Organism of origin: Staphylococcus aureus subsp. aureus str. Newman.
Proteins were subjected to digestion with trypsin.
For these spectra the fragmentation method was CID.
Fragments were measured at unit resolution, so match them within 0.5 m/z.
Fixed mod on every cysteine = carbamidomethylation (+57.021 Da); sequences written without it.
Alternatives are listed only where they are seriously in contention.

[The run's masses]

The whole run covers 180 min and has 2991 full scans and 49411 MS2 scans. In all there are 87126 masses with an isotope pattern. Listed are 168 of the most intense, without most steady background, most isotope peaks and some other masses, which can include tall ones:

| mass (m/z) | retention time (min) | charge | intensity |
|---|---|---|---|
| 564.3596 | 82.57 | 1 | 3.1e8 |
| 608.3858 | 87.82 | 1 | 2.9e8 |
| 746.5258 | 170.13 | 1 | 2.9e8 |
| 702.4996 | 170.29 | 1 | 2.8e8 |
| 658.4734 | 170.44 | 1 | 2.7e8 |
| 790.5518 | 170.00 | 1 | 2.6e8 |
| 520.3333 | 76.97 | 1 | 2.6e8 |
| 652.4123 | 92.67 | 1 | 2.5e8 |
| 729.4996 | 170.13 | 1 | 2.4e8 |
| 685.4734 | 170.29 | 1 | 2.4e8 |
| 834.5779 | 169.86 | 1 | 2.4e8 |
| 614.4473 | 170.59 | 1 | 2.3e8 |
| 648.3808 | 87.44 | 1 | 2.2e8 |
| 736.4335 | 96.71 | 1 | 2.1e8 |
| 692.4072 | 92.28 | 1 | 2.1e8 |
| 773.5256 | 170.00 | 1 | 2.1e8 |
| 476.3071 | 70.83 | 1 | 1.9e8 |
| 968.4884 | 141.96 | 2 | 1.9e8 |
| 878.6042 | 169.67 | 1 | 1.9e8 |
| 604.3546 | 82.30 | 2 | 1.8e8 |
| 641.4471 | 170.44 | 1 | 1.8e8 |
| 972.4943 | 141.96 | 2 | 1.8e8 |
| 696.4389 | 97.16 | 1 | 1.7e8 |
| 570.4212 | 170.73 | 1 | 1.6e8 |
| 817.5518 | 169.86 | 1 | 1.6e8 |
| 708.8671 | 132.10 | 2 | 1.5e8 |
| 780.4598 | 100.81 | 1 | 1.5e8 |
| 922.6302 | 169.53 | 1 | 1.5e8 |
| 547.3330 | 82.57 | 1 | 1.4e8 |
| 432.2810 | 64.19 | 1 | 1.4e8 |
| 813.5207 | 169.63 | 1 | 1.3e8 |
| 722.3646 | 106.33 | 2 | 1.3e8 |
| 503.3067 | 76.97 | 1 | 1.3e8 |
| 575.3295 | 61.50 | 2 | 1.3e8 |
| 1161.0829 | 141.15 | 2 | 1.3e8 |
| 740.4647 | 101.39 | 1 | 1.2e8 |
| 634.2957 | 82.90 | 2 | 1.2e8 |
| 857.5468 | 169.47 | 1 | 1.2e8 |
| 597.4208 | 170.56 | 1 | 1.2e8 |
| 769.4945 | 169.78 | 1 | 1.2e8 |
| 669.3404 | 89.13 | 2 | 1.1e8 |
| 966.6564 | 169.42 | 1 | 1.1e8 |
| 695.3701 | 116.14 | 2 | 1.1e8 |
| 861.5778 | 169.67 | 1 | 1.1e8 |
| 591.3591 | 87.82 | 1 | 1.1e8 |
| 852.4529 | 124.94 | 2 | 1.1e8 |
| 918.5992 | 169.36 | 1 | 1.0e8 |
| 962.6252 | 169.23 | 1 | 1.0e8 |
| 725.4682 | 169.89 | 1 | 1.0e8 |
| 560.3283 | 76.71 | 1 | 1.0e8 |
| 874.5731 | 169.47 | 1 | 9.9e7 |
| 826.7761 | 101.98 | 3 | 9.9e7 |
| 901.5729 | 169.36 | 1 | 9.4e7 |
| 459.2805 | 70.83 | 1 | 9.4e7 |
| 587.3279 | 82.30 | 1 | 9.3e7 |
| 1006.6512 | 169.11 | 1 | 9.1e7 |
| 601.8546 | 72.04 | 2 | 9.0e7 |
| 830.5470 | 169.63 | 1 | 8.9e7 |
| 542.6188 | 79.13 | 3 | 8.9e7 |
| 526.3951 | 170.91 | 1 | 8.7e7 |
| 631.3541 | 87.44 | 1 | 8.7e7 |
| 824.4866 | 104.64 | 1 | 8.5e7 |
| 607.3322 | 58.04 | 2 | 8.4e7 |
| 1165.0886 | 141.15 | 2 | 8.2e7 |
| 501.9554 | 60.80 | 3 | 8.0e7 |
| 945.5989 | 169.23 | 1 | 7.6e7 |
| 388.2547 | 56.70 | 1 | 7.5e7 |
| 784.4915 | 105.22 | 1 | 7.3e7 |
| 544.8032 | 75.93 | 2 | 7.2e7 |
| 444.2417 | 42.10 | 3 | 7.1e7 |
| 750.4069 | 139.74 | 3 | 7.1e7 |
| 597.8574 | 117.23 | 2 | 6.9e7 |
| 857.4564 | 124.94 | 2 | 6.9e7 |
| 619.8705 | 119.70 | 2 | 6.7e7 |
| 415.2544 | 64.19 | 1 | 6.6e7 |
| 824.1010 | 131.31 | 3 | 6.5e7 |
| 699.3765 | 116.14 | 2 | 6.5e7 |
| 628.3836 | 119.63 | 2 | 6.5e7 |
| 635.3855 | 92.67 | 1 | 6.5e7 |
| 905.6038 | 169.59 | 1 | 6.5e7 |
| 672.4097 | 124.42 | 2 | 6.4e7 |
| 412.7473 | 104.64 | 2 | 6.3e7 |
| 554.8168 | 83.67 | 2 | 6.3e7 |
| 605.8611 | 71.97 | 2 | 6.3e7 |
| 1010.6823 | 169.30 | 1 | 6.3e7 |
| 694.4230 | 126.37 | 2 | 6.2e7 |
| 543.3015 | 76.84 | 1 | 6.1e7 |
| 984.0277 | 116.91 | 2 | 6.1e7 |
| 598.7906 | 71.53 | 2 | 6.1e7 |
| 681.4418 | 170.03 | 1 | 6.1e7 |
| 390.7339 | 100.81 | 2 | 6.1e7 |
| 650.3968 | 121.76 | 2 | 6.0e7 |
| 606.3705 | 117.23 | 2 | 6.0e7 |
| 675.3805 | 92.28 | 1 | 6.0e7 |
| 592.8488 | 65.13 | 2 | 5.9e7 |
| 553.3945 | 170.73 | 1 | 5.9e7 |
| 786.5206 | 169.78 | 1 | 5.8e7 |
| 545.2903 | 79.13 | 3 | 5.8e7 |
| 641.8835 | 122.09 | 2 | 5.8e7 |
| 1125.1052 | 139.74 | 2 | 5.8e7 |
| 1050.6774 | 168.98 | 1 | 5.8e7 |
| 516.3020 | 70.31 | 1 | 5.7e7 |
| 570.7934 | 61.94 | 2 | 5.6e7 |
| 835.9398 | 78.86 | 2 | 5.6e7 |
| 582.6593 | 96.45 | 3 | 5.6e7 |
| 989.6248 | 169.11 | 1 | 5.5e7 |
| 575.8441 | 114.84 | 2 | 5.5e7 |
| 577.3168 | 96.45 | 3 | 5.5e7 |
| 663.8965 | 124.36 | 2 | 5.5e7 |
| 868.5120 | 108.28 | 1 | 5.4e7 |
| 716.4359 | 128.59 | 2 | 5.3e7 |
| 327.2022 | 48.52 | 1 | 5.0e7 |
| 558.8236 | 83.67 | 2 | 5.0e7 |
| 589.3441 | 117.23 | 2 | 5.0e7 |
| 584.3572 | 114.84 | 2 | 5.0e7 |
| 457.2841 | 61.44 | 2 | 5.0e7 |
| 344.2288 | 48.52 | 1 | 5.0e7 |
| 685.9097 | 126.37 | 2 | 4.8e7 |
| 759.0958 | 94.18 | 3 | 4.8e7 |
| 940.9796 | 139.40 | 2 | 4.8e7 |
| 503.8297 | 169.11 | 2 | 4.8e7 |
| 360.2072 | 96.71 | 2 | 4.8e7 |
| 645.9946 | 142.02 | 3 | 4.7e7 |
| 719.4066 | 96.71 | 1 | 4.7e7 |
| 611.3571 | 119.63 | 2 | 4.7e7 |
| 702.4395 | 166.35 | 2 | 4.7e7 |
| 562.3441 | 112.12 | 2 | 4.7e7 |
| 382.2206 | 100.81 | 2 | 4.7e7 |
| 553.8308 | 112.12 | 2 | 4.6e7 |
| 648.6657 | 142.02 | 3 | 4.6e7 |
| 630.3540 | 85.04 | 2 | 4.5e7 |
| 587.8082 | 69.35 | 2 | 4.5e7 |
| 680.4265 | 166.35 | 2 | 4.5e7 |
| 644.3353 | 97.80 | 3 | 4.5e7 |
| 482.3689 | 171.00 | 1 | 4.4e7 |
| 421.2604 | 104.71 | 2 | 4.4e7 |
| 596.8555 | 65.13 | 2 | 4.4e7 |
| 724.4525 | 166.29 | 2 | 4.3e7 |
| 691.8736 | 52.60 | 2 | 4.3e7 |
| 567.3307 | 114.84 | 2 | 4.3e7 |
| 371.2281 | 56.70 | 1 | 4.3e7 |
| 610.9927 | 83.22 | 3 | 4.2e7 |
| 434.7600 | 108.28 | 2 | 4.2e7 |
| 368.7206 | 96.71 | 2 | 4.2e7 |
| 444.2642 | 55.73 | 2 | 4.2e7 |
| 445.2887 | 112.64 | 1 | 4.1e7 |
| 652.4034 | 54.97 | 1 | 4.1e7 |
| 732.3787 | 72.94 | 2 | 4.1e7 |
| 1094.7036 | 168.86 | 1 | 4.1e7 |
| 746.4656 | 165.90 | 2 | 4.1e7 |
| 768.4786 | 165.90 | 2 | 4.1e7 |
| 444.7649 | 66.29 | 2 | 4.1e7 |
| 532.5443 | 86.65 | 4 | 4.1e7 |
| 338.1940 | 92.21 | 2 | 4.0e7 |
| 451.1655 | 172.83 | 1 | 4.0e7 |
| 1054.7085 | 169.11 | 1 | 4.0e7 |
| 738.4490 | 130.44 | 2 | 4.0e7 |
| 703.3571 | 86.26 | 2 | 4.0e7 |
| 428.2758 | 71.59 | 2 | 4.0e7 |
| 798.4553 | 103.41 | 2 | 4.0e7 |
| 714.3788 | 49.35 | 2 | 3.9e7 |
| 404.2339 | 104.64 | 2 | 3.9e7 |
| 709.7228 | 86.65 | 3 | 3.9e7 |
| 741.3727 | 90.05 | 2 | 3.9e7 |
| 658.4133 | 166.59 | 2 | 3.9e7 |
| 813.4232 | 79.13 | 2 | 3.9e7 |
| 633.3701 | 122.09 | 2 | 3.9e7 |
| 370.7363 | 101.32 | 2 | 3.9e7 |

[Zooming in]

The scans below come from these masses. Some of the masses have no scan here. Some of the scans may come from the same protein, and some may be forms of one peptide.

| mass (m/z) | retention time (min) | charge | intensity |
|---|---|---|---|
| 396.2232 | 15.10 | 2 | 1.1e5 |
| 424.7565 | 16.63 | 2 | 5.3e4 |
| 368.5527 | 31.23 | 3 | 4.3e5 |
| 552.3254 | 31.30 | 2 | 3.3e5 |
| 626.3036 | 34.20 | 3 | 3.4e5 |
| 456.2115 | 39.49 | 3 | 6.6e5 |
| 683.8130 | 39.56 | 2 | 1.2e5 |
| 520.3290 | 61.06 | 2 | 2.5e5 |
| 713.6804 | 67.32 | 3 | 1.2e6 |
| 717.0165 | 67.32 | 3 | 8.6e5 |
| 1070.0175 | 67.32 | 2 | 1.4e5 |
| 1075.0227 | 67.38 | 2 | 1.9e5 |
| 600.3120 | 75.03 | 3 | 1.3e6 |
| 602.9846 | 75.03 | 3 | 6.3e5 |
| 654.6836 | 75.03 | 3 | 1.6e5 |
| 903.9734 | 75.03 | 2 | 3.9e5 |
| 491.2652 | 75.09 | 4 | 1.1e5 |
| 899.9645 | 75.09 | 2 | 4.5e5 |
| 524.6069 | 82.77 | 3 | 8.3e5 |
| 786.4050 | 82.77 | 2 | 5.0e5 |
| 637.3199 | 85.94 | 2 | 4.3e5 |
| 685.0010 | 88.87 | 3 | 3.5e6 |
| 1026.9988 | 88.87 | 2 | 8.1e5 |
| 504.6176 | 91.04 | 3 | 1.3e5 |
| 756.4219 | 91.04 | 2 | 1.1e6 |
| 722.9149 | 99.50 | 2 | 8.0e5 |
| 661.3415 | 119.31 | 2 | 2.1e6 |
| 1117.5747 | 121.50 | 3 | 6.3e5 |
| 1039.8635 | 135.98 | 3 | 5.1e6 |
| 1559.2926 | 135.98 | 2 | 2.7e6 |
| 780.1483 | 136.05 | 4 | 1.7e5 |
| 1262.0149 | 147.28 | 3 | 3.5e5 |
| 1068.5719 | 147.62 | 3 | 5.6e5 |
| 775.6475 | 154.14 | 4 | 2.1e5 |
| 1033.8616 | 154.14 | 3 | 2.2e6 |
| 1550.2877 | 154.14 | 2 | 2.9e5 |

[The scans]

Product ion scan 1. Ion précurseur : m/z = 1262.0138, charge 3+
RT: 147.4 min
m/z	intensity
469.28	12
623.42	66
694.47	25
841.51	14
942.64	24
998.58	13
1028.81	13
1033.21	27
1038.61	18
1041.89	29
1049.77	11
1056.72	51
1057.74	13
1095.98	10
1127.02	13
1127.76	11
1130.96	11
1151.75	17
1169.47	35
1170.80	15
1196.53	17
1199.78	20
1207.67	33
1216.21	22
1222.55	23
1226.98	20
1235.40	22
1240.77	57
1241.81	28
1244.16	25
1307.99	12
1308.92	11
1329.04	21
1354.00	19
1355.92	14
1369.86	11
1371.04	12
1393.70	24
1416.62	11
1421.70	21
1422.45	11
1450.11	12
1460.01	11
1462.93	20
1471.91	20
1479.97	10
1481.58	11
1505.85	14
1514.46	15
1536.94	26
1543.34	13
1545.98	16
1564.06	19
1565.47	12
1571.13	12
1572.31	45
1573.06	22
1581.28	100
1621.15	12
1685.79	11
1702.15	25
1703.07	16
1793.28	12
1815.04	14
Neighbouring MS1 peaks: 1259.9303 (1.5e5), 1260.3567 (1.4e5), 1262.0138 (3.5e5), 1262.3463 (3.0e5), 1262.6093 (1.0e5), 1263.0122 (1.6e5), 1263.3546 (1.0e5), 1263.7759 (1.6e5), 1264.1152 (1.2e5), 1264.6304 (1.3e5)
Ion assignments: 623.42 -> y5, 694.47 -> y6, 841.51 -> y7, 942.64 -> y8, 1038.61 -> b18++ or y9-H2O, 1041.89 -> y18++, 1056.72 -> y9, 1057.74 -> y9 M+1, 1095.98 -> b19++, 1169.47 -> y10, 1207.67 -> y21++, 1216.21 -> b21++, 1240.77 -> y11, 1329.04 -> y23++, 1354.00 -> y12, 1355.92 -> b24-H2O++, 1393.70 -> y24++, 1450.11 -> y25++, 1536.94 -> b27-H2O++, 1545.98 -> b27++, 1572.31 -> b28-H2O++, 1581.28 -> b28++, 1621.15 -> y28++ or b29-H2O++
Putative IDs:
  ALDDETLQIELEK(+8)PVPYINQLLALNTFAPQNEK(+8), 90%
Protein: Oligopeptide ABC transporter, periplasmic oligopeptide-binding protein oppA (oppA, A0A8G2HXR0)

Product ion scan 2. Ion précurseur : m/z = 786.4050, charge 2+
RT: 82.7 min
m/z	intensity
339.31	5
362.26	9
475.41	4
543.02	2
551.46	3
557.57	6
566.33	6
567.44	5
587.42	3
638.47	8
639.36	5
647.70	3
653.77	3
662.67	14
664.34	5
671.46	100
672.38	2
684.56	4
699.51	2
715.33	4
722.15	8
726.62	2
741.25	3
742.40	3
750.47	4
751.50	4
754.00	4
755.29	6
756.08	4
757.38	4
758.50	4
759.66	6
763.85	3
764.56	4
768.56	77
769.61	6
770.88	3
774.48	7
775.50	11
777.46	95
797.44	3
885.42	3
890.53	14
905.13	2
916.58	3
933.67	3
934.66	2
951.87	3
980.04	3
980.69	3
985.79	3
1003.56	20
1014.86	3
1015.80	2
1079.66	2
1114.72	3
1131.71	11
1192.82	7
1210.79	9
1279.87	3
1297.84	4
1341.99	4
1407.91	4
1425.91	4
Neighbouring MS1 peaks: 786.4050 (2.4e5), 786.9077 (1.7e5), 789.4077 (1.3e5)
Ion assignments: 362.26 -> y3, 475.41 -> y4, 551.46 -> b5-H2O, 638.47 -> y5, 662.67 -> y11-H2O++, 671.46 -> y11++, 722.15 -> y12++, 775.50 -> y6, 777.46 -> precursor-H2O++, 797.44 -> b7, 890.53 -> y7, 916.58 -> b8-H2O, 1003.56 -> y8, 1079.66 -> b9-H2O, 1114.72 -> y9-NH3, 1131.71 -> y9, 1210.79 -> b10, 1297.84 -> b11
Putative IDs:
  ETPLQLDHYLSQK, 99%
Protein: L-threonine dehydratase biosynthetic IlvA (ilvA, Q99SJ1)

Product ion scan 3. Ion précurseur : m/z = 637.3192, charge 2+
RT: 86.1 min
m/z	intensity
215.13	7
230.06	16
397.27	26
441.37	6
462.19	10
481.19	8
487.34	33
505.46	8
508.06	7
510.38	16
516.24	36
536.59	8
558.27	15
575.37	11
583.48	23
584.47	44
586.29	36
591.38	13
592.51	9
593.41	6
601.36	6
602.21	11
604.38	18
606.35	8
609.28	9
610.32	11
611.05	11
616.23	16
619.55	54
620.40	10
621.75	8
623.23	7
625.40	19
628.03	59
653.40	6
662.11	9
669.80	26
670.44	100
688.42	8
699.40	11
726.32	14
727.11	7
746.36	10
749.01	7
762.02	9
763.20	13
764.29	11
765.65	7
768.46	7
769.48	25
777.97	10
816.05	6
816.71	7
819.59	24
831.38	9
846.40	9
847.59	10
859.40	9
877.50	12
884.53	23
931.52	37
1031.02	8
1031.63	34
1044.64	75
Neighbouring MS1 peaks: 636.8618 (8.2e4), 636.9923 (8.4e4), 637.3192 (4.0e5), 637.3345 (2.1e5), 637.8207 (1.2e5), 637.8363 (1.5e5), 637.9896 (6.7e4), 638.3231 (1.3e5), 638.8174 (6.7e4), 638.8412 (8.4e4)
Ion assignments: 215.13 -> a2, 397.27 -> y3, 487.34 -> b4-H2O, 505.46 -> b4, 510.38 -> y4, 516.24 -> y8++, 586.29 -> b5-H2O, 604.38 -> b5, 628.03 -> precursor-H2O++, 653.40 -> y5-NH3, 670.44 -> y5, 746.36 -> b6-H2O, 769.48 -> y6, 859.40 -> b7-H2O, 877.50 -> b7, 884.53 -> y7, 1031.63 -> y8
Putative IDs:
  EIFDVCINQK(+8), 99%
Protein: succinate dehydrogenase (sdhA, A0A0H3K851)

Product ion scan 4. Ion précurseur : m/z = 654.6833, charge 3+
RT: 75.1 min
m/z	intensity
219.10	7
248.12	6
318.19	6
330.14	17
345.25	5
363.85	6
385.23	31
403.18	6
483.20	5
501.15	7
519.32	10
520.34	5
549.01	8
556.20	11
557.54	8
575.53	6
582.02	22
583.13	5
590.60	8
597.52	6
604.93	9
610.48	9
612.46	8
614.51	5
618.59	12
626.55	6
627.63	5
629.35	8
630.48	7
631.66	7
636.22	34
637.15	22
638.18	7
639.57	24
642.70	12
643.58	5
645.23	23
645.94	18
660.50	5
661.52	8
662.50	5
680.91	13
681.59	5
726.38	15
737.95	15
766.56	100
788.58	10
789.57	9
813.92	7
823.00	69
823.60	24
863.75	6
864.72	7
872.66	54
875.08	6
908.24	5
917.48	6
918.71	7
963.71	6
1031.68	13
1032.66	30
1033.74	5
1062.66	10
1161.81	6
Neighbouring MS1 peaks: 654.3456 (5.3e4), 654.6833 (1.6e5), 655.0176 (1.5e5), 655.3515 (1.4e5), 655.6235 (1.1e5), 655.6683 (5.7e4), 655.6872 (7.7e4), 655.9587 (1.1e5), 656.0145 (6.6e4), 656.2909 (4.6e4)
Ion assignments: 219.10 -> b2, 318.19 -> b3, 363.85 -> y6++, 582.02 -> y16+++, 639.57 -> y5, 680.91 -> y12++, 726.38 -> y6, 737.95 -> y13++, 766.56 -> y14++, 823.00 -> y15++, 872.66 -> y16++
Putative IDs:
  FAVIGNPISHSLSPVMHR, 99%
Protein: Shikimate dehydrogenase (NADP(+)) (aroE, A6QHD8)

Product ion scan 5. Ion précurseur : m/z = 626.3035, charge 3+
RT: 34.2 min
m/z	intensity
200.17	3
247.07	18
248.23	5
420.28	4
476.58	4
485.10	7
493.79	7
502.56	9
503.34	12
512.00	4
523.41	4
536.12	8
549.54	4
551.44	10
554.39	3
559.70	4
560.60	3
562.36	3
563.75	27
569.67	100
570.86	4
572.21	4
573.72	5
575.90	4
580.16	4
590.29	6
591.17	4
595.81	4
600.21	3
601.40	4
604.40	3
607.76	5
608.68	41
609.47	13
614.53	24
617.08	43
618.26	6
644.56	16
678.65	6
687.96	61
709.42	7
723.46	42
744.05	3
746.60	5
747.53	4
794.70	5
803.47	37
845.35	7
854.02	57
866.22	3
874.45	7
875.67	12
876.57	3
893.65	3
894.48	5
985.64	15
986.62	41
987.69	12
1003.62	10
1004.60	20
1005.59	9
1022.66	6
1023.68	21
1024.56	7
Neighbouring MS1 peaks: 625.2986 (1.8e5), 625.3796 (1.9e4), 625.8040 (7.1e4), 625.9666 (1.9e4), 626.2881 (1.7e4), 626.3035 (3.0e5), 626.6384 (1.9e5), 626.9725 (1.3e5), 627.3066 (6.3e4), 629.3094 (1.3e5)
Ion assignments: 200.17 -> y2-H2O, 503.34 -> b5, 523.41 -> y10++, 563.75 -> y17-H2O+++, 569.67 -> y17+++, 590.29 -> b6, 608.68 -> y12++, 644.56 -> y13++, 687.96 -> y14++, 709.42 -> y7, 723.46 -> y15++, 803.47 -> y16++, 854.02 -> y17++
Putative IDs:
  GITCASAGNHAQGVAYTAK, 99%
Protein: L-threonine dehydratase biosynthetic IlvA (ilvA, Q99SJ1)

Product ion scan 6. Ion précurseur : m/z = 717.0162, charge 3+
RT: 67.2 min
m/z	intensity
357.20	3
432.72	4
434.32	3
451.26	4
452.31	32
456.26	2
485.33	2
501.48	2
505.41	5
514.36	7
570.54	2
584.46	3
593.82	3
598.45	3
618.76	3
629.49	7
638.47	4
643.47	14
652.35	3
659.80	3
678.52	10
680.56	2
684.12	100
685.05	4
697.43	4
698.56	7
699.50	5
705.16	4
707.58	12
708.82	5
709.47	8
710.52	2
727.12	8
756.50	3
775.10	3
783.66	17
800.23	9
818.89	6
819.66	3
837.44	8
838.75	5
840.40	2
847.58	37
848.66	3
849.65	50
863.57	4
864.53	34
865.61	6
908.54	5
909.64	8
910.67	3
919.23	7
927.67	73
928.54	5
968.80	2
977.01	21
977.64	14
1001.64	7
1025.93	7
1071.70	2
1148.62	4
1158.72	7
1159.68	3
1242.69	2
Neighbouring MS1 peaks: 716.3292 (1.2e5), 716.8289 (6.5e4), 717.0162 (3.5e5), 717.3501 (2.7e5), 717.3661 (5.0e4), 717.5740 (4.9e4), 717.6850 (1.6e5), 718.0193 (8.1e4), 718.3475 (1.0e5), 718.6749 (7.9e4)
Ion assignments: 434.32 -> y4-H2O, 452.31 -> y4, 456.26 -> b4, 584.46 -> b6, 638.47 -> y6, 643.47 -> b12++, 697.43 -> b7, 727.12 -> y13++, 783.66 -> y14++, 847.58 -> y16++, 849.65 -> b16++, 864.53 -> y8, 865.61 -> y8 M+1, 927.67 -> y17++, 977.01 -> y18++, 1001.64 -> y9, 1148.62 -> b11
Putative IDs:
  VPVCGAISSYNHPEADIGPR(+10), 99%
Protein: Uncharacterized protein (NWMN_2091, A0A0H3KI57)

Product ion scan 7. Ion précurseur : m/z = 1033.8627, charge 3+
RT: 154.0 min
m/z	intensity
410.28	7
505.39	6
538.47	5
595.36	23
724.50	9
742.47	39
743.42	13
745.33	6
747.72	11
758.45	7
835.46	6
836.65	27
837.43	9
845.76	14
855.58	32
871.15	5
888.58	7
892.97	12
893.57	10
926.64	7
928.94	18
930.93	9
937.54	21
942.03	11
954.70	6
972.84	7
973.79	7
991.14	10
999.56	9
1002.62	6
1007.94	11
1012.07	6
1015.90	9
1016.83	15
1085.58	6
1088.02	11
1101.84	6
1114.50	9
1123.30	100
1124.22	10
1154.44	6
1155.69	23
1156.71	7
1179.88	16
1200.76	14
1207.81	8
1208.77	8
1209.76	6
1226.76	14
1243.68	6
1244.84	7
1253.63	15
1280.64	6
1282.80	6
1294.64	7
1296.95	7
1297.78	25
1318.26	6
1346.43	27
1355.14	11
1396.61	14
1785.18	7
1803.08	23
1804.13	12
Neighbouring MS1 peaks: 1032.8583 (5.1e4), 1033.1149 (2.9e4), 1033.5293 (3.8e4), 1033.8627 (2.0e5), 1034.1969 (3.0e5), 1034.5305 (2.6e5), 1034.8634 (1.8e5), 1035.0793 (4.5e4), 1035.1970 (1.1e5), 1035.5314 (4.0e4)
Ion assignments: 410.28 -> y4, 505.39 -> b6, 538.47 -> y5, 595.36 -> y6, 724.50 -> y7-H2O, 742.47 -> y7, 743.42 -> y7 M+1, 747.72 -> y15-H2O++, 758.45 -> b9-NH3, 836.65 -> b17-H2O++, 845.76 -> b17++, 855.58 -> y8, 888.58 -> b10, 892.97 -> b18-H2O++, 926.64 -> y9, 937.54 -> b19++, 991.14 -> y19-H2O++, 1002.62 -> b11, 1088.02 -> b22++, 1101.84 -> b12, 1123.30 -> b23++, 1155.69 -> y11, 1156.71 -> y11 M+1, 1179.88 -> b24++, 1200.76 -> b13, 1208.77 -> y12-H2O, 1226.76 -> y12, 1280.64 -> y13-NH3, 1297.78 -> y13, 1355.14 -> y27++, 1803.08 -> b18, 1804.13 -> b18 M+1
Putative IDs:
  GYAVGGGNVLNVVCDLTIAADNAIFGQTGPK(+8), 99%
Protein: 1,4-dihydroxy-2-naphthoyl-CoA synthase (menB, Q99V48)

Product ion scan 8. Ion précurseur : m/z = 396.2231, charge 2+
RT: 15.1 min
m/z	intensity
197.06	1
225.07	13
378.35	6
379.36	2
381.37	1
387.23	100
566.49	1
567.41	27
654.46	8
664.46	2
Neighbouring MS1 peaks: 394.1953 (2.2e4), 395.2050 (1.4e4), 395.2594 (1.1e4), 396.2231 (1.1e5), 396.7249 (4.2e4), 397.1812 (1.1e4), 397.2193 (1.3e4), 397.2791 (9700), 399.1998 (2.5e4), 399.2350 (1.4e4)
Ion assignments: 197.06 -> a2, 225.07 -> b2, 387.23 -> precursor-H2O++, 567.41 -> y5, 654.46 -> y6
Putative IDs:
  HSPTALR(+10), 50%
Protein: 1,4-dihydroxy-2-naphthoyl-CoA synthase (menB, Q99V48), if the peptide is right

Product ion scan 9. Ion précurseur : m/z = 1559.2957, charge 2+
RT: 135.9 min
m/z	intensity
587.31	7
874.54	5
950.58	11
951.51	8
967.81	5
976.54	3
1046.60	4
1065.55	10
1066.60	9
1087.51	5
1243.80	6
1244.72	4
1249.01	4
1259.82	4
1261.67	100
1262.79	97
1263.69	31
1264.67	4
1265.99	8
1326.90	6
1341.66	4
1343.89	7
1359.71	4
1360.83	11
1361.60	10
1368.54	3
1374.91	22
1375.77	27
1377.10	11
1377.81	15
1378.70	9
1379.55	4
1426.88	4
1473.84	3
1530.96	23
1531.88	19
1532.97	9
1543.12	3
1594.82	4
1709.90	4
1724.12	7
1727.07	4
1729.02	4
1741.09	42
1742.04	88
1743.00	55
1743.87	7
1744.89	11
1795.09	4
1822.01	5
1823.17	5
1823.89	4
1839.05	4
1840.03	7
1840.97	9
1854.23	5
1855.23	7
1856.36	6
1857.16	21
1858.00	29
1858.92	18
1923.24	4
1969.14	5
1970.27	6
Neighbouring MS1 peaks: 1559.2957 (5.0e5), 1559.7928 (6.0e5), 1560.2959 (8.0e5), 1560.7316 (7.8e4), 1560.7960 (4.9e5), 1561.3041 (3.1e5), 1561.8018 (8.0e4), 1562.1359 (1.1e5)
Ion assignments: 950.58 -> y8, 951.51 -> y8 M+1, 1065.55 -> y9, 1066.60 -> y9 M+1, 1243.80 -> y11-H2O, 1261.67 -> y11, 1262.79 -> y11 M+1, 1359.71 -> b13-H2O, 1360.83 -> b13-NH3, 1374.91 -> y12, 1377.81 -> b13, 1378.70 -> b13 M+1, 1473.84 -> y13, 1530.96 -> y14, 1531.88 -> y14 M+1, 1724.12 -> y16-NH3, 1727.07 -> b17-NH3, 1741.09 -> y16, 1839.05 -> b18-H2O, 1840.03 -> b18-NH3, 1840.97 -> b18-NH3 M+1, 1854.23 -> y17, 1857.16 -> b18, 1858.00 -> b18 M+1, 1969.14 -> y18, 1970.27 -> y18 M+1
Putative IDs:
  GYALAEQNNTSDLPIGVIPVDSLYSPVER, 90%
Protein: DNA-directed RNA polymerase subunit alpha (rpoA, A6QJ66)

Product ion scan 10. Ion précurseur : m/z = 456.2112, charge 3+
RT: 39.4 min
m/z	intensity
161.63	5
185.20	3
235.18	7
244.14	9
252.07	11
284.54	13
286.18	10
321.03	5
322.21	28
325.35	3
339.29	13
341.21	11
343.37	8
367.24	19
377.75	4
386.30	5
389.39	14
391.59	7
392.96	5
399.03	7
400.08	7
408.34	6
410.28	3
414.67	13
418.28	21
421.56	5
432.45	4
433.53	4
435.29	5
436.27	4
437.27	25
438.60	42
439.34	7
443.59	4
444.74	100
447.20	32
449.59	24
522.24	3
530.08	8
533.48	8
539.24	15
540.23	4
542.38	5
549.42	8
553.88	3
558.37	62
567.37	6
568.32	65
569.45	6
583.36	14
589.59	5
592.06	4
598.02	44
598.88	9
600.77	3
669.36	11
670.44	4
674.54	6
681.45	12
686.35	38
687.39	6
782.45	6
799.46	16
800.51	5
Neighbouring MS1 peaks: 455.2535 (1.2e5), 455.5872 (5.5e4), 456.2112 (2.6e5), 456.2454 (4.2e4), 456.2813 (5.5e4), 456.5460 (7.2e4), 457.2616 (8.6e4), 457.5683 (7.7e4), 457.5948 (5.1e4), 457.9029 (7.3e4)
Ion assignments: 185.20 -> y1, 235.18 -> b2-NH3, 252.07 -> b2, 322.21 -> y2, 341.21 -> y5++, 410.28 -> b4, 414.67 -> y6++, 418.28 -> y10+++, 437.27 -> y3, 539.24 -> b5, 540.23 -> b5 M+1, 549.42 -> y9-H2O++, 558.37 -> y9++, 568.32 -> y4, 569.45 -> y4 M+1, 669.36 -> b6-NH3, 670.44 -> b6-NH3 M+1, 681.45 -> y5, 686.35 -> b6, 687.39 -> b6 M+1, 782.45 -> b7-NH3, 799.46 -> b7, 800.51 -> b7 M+1
Putative IDs:
  NHGTEFLMDHR(+10), 99%
Protein: Asparagine--tRNA ligase (asnS, A6QH05)

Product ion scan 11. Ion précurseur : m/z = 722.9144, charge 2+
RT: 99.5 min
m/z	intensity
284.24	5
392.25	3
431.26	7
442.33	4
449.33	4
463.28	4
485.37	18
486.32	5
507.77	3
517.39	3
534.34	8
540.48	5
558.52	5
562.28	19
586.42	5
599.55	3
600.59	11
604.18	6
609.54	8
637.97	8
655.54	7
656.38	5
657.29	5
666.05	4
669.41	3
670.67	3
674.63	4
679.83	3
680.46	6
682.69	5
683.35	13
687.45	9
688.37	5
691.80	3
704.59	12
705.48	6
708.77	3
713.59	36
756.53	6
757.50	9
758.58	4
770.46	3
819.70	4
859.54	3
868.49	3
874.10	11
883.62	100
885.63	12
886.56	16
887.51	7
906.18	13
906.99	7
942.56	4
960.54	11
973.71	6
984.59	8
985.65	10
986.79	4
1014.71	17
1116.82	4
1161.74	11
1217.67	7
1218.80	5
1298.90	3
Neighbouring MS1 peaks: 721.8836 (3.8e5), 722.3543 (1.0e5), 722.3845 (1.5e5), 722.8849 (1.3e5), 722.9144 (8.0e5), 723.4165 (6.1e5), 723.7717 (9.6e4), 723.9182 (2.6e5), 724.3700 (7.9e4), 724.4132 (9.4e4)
Ion assignments: 284.24 -> b3, 431.26 -> b4, 442.33 -> y8++, 485.37 -> y4, 486.32 -> y4 M+1, 534.34 -> a5, 562.28 -> b5, 586.42 -> y5, 637.97 -> y11++, 669.41 -> y6-H2O, 687.45 -> y6, 688.37 -> y6 M+1, 713.59 -> precursor-H2O++, 859.54 -> b8, 883.62 -> y8, 942.56 -> b9-H2O, 960.54 -> b9, 1014.71 -> y9, 1161.74 -> y10, 1298.90 -> b12
Putative IDs:
  AVIFMPVTTPLQK, 99%
Protein: L-threonine dehydratase biosynthetic IlvA (ilvA, Q99SJ1)

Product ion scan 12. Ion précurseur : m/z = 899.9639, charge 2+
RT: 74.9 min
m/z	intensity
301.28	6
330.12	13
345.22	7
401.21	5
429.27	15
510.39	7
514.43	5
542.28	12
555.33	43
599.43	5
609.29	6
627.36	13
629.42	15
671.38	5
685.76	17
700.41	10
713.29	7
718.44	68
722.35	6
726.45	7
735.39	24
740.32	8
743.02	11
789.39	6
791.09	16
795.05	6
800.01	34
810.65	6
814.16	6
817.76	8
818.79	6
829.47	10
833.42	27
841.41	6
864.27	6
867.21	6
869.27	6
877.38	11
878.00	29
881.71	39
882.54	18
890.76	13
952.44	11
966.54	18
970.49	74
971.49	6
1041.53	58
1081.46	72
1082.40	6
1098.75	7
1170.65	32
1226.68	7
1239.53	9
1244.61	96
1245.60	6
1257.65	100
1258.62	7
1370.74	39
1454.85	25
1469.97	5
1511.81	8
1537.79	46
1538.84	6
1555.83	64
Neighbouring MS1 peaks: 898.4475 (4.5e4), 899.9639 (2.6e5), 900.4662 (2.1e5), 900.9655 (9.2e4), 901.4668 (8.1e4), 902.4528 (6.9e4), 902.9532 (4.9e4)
Ion assignments: 330.12 -> b3, 345.22 -> y3, 401.21 -> a4, 429.27 -> b4, 514.43 -> a5, 542.28 -> b5, 555.33 -> y5, 629.42 -> b6, 671.38 -> b12++, 685.76 -> y12++, 700.41 -> y6-H2O, 718.44 -> y6, 726.45 -> y13-H2O++, 735.39 -> y13++, 740.32 -> b7-H2O, 791.09 -> y14-H2O++, 800.01 -> y14++, 829.47 -> b8, 833.42 -> y7, 890.76 -> precursor-H2O++, 952.44 -> y8-H2O, 966.54 -> b9, 970.49 -> y8, 971.49 -> y8 M+1, 1041.53 -> y9, 1081.46 -> b10, 1082.40 -> b10 M+1, 1170.65 -> y10, 1226.68 -> b11-H2O, 1239.53 -> y11-H2O, 1244.61 -> b11, 1245.60 -> b11 M+1, 1257.65 -> y11, 1258.62 -> y11 M+1, 1370.74 -> y12, 1454.85 -> b13, 1537.79 -> b14-H2O, 1538.84 -> b14-H2O M+1, 1555.83 -> b14
Putative IDs:
  SIEVISEAHDYPITPK, 99%
Protein: Asparagine--tRNA ligase (asnS, A6QH05)

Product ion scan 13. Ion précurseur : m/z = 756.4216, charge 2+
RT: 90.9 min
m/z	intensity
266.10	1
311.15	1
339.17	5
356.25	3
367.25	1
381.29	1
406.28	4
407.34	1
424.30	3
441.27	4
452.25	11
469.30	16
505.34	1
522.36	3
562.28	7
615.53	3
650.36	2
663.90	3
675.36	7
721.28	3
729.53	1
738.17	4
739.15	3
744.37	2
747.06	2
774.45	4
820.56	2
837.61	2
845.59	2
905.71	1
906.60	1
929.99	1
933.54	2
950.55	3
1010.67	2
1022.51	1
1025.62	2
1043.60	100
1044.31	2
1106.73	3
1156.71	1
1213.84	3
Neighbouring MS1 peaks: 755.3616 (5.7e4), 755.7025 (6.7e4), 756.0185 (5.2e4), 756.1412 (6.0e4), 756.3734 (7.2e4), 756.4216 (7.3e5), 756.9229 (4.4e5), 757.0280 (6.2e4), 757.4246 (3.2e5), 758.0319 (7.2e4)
Ion assignments: 339.17 -> b4-NH3, 356.25 -> b4, 406.28 -> y3, 407.34 -> y3 M+1, 441.27 -> a5, 452.25 -> b5-NH3, 469.30 -> b5, 522.36 -> y10++, 562.28 -> y5, 650.36 -> b7-NH3, 663.90 -> y13++, 675.36 -> y6, 774.45 -> y7, 837.61 -> b9, 933.54 -> b10-NH3, 950.55 -> b10, 1025.62 -> y10-H2O, 1043.60 -> y10, 1106.73 -> b12, 1213.84 -> y12
Putative IDs:
  ANIGIPTAVIGVCAR, 99%
Protein: Glutamyl-aminopeptidase (NWMN_1638, A0A0H3KH34)

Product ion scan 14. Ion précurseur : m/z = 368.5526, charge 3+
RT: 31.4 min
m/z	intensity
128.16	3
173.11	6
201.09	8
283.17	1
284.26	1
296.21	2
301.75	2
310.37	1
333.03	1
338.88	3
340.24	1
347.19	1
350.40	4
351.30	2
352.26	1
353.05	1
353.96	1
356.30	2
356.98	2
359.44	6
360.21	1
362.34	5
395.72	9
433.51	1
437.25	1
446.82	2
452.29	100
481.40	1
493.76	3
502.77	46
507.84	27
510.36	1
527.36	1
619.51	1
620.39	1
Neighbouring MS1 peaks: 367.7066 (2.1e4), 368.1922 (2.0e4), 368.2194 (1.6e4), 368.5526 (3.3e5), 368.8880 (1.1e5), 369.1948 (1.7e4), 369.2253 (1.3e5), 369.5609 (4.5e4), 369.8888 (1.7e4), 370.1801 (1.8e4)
Ion assignments: 173.11 -> a2, 201.09 -> b2, 338.88 -> y5++, 395.72 -> y6++, 452.29 -> y7++, 493.76 -> y8-H2O++, 502.77 -> y8++
Putative IDs:
  VTINR(+10)PEVR(+10), 99%
Protein: 1,4-dihydroxy-2-naphthoyl-CoA synthase (menB, Q99V48)

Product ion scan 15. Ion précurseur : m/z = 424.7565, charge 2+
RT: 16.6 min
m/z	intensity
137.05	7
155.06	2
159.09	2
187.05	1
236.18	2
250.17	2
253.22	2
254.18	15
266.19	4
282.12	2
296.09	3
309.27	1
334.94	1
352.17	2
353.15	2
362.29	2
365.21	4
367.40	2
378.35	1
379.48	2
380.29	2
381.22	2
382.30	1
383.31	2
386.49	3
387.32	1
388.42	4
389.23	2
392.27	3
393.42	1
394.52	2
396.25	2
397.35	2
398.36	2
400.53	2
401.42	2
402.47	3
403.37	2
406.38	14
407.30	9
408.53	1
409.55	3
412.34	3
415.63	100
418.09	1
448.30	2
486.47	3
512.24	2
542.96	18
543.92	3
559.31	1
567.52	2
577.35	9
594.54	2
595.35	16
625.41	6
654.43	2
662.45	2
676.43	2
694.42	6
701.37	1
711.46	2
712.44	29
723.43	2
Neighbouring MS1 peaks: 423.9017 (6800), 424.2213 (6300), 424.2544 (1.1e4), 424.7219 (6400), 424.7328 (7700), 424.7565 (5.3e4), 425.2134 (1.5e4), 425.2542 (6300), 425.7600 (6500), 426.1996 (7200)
Ion assignments: 137.05 -> y1-H2O, 155.06 -> y1, 236.18 -> y2-H2O, 254.18 -> y2, 365.21 -> y3-H2O, 415.63 -> precursor-H2O++, 577.35 -> b5-H2O, 595.35 -> b5, 625.41 -> y5, 712.44 -> y6
Putative IDs:
  K(+8)SLEEVK(+8), 99%
Protein: DNA-directed RNA polymerase subunit alpha (rpoA, A6QJ66)

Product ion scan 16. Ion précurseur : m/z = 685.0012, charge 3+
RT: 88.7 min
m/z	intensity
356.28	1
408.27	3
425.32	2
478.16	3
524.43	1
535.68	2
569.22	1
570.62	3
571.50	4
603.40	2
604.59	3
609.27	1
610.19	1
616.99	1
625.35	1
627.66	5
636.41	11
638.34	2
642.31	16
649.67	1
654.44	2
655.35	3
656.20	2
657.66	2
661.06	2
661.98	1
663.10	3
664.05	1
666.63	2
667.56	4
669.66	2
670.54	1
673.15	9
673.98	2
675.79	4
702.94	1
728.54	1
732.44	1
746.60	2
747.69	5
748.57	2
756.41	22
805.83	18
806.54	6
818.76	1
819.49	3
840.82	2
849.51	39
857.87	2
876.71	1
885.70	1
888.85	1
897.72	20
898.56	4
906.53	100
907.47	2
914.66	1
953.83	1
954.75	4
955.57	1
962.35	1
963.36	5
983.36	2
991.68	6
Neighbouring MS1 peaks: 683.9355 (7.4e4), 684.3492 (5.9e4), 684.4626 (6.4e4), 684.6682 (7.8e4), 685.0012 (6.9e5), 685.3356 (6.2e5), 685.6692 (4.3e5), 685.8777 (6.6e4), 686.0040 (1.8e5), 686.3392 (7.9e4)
Ion assignments: 535.68 -> y9++, 571.50 -> y10++, 636.41 -> y17-H2O+++, 642.31 -> a7 or y17+++, 756.41 -> y13++, 805.83 -> y14++, 849.51 -> y15++, 897.72 -> y16-H2O++, 906.53 -> y16++, 991.68 -> y18++
Putative IDs:
  AGINSVQELADK(+8)SEADMMK(+8), 99%
Protein: DNA-directed RNA polymerase subunit alpha (rpoA, A6QJ66)

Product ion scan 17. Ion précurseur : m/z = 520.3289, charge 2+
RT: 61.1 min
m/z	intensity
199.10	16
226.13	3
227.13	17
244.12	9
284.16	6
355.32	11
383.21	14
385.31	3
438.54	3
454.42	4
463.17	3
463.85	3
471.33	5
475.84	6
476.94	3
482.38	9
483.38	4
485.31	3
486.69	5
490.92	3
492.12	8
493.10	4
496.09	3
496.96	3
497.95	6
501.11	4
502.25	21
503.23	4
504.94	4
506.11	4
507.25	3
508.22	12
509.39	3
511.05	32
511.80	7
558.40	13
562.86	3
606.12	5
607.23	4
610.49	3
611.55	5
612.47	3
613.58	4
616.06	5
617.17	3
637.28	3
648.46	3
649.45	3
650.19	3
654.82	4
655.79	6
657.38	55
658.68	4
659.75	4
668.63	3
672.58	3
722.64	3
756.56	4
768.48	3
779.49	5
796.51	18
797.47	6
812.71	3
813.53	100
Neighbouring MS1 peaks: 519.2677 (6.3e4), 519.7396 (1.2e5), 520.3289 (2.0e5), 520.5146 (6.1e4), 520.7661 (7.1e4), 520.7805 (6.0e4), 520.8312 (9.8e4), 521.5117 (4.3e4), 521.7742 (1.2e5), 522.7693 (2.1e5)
Ion assignments: 199.10 -> a2, 226.13 -> y2-H2O, 227.13 -> b2 or y2-NH3, 244.12 -> y2, 284.16 -> b3, 355.32 -> a4, 383.21 -> b4, 471.33 -> y4, 482.38 -> b5, 511.05 -> precursor-H2O++, 558.40 -> y5, 657.38 -> y6, 756.56 -> y7, 779.49 -> b8-NH3, 796.51 -> b8, 797.47 -> b8 M+1, 813.53 -> y8
Putative IDs:
  IIGVVSNIPK, 99%
Protein: Glutamyl-aminopeptidase (NWMN_1638, A0A0H3KH34)

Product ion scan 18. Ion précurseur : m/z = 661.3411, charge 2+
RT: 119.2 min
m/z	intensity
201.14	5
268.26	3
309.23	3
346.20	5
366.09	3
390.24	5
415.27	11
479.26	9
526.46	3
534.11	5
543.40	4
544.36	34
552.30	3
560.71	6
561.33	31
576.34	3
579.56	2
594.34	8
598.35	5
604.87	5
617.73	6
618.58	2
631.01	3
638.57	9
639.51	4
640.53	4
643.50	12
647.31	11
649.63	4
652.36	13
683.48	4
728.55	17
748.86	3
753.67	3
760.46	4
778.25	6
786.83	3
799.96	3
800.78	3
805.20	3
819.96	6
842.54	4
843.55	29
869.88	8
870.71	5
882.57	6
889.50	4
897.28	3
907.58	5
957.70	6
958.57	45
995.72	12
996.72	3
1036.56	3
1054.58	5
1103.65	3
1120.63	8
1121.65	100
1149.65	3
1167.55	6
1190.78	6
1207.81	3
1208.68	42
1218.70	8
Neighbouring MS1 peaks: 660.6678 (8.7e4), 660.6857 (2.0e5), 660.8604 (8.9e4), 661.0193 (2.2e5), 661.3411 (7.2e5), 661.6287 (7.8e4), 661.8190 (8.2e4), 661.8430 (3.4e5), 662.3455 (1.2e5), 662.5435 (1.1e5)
Ion assignments: 201.14 -> b2, 268.26 -> y2, 346.20 -> b3-H2O, 415.27 -> y3, 479.26 -> b4, 526.46 -> y4-H2O, 544.36 -> y4, 561.33 -> y9++, 576.34 -> b5-H2O, 594.34 -> b5, 604.87 -> y10++, 647.31 -> b6-H2O, 652.36 -> precursor-H2O++, 728.55 -> y6, 760.46 -> b7-H2O, 843.55 -> y7, 889.50 -> b8-H2O, 907.58 -> b8, 958.57 -> y8, 1036.56 -> b9-H2O, 1054.58 -> b9, 1103.65 -> y9-H2O, 1121.65 -> y9, 1149.65 -> b10-H2O, 1167.55 -> b10, 1208.68 -> y10
Putative IDs:
  ISYDDAIEFLK(+8), 99%
Protein: Asparagine--tRNA ligase (asnS, A6QH05)

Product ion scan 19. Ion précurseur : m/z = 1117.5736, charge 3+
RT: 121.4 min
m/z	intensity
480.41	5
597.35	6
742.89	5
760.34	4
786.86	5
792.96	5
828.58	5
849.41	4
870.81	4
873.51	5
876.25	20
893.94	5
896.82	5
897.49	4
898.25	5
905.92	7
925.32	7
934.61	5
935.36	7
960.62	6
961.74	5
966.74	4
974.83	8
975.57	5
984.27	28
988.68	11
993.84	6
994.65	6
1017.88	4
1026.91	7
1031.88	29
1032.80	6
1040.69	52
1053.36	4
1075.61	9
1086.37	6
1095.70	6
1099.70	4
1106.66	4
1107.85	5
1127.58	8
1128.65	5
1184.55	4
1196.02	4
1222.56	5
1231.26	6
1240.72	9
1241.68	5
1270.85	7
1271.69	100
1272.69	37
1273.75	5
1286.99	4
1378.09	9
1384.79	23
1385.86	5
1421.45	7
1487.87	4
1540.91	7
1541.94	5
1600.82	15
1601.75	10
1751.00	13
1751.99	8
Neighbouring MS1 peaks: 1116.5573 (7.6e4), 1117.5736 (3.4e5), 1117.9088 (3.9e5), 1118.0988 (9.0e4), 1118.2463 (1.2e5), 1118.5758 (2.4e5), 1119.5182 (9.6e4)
Ion assignments: 597.35 -> y5, 760.34 -> y6, 828.58 -> b8, 849.41 -> b16++, 873.51 -> y7, 876.25 -> y16++, 905.92 -> b17++, 934.61 -> b18++, 960.62 -> y8, 984.27 -> b19++, 1031.88 -> b20-H2O++, 1040.69 -> b20++, 1075.61 -> y9, 1184.55 -> b11, 1271.69 -> y11, 1272.69 -> y11 M+1, 1378.09 -> b26++, 1384.79 -> y12, 1385.86 -> y12 M+1, 1421.45 -> b27++, 1487.87 -> b14, 1540.91 -> y14, 1541.94 -> y14 M+1, 1600.82 -> b15, 1601.75 -> b15 M+1, 1751.00 -> y16, 1751.99 -> y16 M+1
Putative IDs:
  GR(+10)GYALAEQNNTSDLPIGVIPVDSLYSPVER(+10), 99%
Protein: DNA-directed RNA polymerase subunit alpha (rpoA, A6QJ66)

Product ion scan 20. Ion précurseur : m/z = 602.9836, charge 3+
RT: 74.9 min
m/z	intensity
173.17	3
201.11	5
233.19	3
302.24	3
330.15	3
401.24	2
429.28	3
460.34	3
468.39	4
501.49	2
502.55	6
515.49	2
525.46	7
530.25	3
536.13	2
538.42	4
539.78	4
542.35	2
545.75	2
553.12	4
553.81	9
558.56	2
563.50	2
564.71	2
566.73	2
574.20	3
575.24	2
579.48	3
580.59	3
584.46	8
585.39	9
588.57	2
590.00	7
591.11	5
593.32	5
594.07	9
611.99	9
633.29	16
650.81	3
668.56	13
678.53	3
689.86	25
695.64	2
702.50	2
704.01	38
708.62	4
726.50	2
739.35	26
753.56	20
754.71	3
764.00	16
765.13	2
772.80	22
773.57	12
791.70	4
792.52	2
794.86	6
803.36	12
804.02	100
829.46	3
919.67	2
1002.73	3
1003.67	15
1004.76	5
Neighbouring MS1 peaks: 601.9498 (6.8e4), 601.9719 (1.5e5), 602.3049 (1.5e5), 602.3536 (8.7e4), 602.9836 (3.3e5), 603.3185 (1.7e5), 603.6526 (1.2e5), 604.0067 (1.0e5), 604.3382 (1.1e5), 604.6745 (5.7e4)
Compared with scan 12, the neutral mass is about 8.02 Da heavier. The peaks in common include scan 12's b3, b4, b5 and b8. Shifted by that mass, divided by the ion's charge: that scan's y5 to 563.50, y6 to 726.50, y12++ to 689.86, y13++ to 739.35, y14++ to 804.02.
Ion assignments: 173.17 -> a2, 201.11 -> b2, 302.24 -> a3, 330.15 -> b3, 429.28 -> b4, 525.46 -> y9++, 542.35 -> b5, 563.50 -> y5, 590.00 -> y10++, 633.29 -> y11++, 689.86 -> y12++, 726.50 -> y6, 739.35 -> y13++, 804.02 -> y14++, 829.46 -> b8
Putative IDs:
  SIEVISEAHDYPITPK(+8), 99%
Protein: Asparagine--tRNA ligase (asnS, A6QH05)

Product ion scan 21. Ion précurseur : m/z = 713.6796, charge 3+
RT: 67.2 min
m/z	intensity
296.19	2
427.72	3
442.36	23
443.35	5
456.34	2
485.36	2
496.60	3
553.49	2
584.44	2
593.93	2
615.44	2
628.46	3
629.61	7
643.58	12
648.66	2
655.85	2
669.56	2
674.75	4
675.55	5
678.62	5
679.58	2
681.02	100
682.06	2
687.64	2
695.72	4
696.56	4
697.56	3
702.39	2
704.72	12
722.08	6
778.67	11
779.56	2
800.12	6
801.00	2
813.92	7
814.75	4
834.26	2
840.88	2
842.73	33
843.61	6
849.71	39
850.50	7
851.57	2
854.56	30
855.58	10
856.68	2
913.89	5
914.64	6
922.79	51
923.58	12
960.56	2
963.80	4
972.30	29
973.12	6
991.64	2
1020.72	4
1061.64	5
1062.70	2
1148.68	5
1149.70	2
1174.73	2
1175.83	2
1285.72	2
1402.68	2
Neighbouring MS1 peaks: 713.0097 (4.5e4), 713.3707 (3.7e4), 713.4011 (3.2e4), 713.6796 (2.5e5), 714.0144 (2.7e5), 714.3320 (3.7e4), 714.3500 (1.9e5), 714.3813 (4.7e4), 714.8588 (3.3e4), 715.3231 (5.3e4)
Compared with scan 6, this peptide measures about 10.01 Da lighter. Recurring here: scan 6's b11, b12++ and b16++. Shifted by that mass, divided by the ion's charge: that scan's y4 to 442.36, y6 to 628.46, y8 to 854.56, y9 to 991.64, y13++ to 722.08.
Ion assignments: 296.19 -> b3, 442.36 -> y4, 443.35 -> y4 M+1, 628.46 -> y6, 643.58 -> b12++, 681.02 -> y19+++, 722.08 -> y13++, 778.67 -> y14++, 813.92 -> y15++, 842.73 -> y16++, 849.71 -> b16++, 854.56 -> y8, 855.58 -> y8 M+1, 922.79 -> y17++, 972.30 -> y18++, 991.64 -> y9, 1020.72 -> y19++, 1148.68 -> b11, 1149.70 -> b11 M+1, 1285.72 -> b12
Putative IDs:
  VPVCGAISSYNHPEADIGPR, 99%
Protein: Uncharacterized protein (NWMN_2091, A0A0H3KI57)

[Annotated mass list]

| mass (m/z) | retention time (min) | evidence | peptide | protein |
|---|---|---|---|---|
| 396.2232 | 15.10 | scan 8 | HSPTALR(+10) (uncertain) | menB, if the peptide is right |
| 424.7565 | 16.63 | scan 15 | K(+8)SLEEVK(+8) | rpoA |
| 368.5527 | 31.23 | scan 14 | VTINR(+10)PEVR(+10) | menB |
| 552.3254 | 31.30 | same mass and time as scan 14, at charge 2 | VTINR(+10)PEVR(+10) | menB |
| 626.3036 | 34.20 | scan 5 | GITCASAGNHAQGVAYTAK | ilvA |
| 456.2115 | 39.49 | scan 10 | NHGTEFLMDHR(+10) | asnS |
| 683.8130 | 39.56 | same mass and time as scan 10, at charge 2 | NHGTEFLMDHR(+10) | asnS |
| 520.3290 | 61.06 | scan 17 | IIGVVSNIPK | Glutamyl-aminopeptidase (A0A0H3KH34) |
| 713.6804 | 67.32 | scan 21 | VPVCGAISSYNHPEADIGPR | Uncharacterized protein (A0A0H3KI57) |
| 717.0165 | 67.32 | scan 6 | VPVCGAISSYNHPEADIGPR(+10) | Uncharacterized protein (A0A0H3KI57) |
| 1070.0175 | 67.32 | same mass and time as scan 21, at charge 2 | VPVCGAISSYNHPEADIGPR | Uncharacterized protein (A0A0H3KI57) |
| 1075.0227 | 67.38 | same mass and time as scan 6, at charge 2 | VPVCGAISSYNHPEADIGPR(+10) | Uncharacterized protein (A0A0H3KI57) |
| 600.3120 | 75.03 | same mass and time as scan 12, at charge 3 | SIEVISEAHDYPITPK | asnS |
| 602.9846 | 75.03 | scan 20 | SIEVISEAHDYPITPK(+8) | asnS |
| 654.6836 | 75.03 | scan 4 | FAVIGNPISHSLSPVMHR | aroE |
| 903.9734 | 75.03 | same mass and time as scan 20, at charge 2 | SIEVISEAHDYPITPK(+8) | asnS |
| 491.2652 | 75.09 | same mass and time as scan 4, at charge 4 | FAVIGNPISHSLSPVMHR | aroE |
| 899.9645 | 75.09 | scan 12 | SIEVISEAHDYPITPK | asnS |
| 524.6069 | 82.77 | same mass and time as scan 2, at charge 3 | ETPLQLDHYLSQK | ilvA |
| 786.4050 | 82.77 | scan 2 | ETPLQLDHYLSQK | ilvA |
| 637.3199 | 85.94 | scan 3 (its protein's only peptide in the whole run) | EIFDVCINQK(+8) | sdhA (rests on one peptide) |
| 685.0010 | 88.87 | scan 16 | AGINSVQELADK(+8)SEADMMK(+8) | rpoA |
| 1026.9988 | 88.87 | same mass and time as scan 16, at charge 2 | AGINSVQELADK(+8)SEADMMK(+8) | rpoA |
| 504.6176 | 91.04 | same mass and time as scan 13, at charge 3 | ANIGIPTAVIGVCAR | Glutamyl-aminopeptidase (A0A0H3KH34) |
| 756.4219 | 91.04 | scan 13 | ANIGIPTAVIGVCAR | Glutamyl-aminopeptidase (A0A0H3KH34) |
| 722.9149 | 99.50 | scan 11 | AVIFMPVTTPLQK | ilvA |
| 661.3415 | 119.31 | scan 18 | ISYDDAIEFLK(+8) | asnS |
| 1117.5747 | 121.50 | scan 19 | GR(+10)GYALAEQNNTSDLPIGVIPVDSLYSPVER(+10) | rpoA |
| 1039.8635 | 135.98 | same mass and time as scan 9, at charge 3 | GYALAEQNNTSDLPIGVIPVDSLYSPVER | rpoA |
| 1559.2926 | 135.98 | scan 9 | GYALAEQNNTSDLPIGVIPVDSLYSPVER | rpoA |
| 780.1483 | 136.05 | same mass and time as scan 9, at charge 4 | GYALAEQNNTSDLPIGVIPVDSLYSPVER | rpoA |
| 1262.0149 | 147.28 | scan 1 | ALDDETLQIELEK(+8)PVPYINQLLALNTFAPQNEK(+8) | oppA |
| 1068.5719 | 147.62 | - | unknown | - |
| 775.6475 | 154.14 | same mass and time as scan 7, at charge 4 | GYAVGGGNVLNVVCDLTIAADNAIFGQTGPK(+8) | menB |
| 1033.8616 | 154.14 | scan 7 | GYAVGGGNVLNVVCDLTIAADNAIFGQTGPK(+8) | menB |
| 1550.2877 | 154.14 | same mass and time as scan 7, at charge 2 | GYAVGGGNVLNVVCDLTIAADNAIFGQTGPK(+8) | menB |

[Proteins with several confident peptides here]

- Scans 2, 5 and 11: 3 peptides of L-threonine dehydratase biosynthetic IlvA (ilvA, Q99SJ1). These scans cover residues 25-37, 75-93 and 99-111 of its 422 residues.
- Scans 7 and 14: 2 peptides of 1,4-dihydroxy-2-naphthoyl-CoA synthase (menB, Q99V48). These scans cover residues 26-34 and 116-146 of its 273 residues. Scan 8 may belong here too.
- Scans 9, 15, 16 and 19: 4 peptides of DNA-directed RNA polymerase subunit alpha (rpoA, A6QJ66). These scans cover residues 145-175, 269-287 and 294-300 of its 314 residues.
- Scans 10, 12, 18 and 20: 3 peptides of Asparagine--tRNA ligase (asnS, A6QH05). These scans cover residues 91-117 and 277-287 of its 430 residues.
- Scans 13 and 17: 2 peptides of Glutamyl-aminopeptidase (NWMN_1638, A0A0H3KH34). These scans cover residues 115-124 and 305-319 of its 358 residues.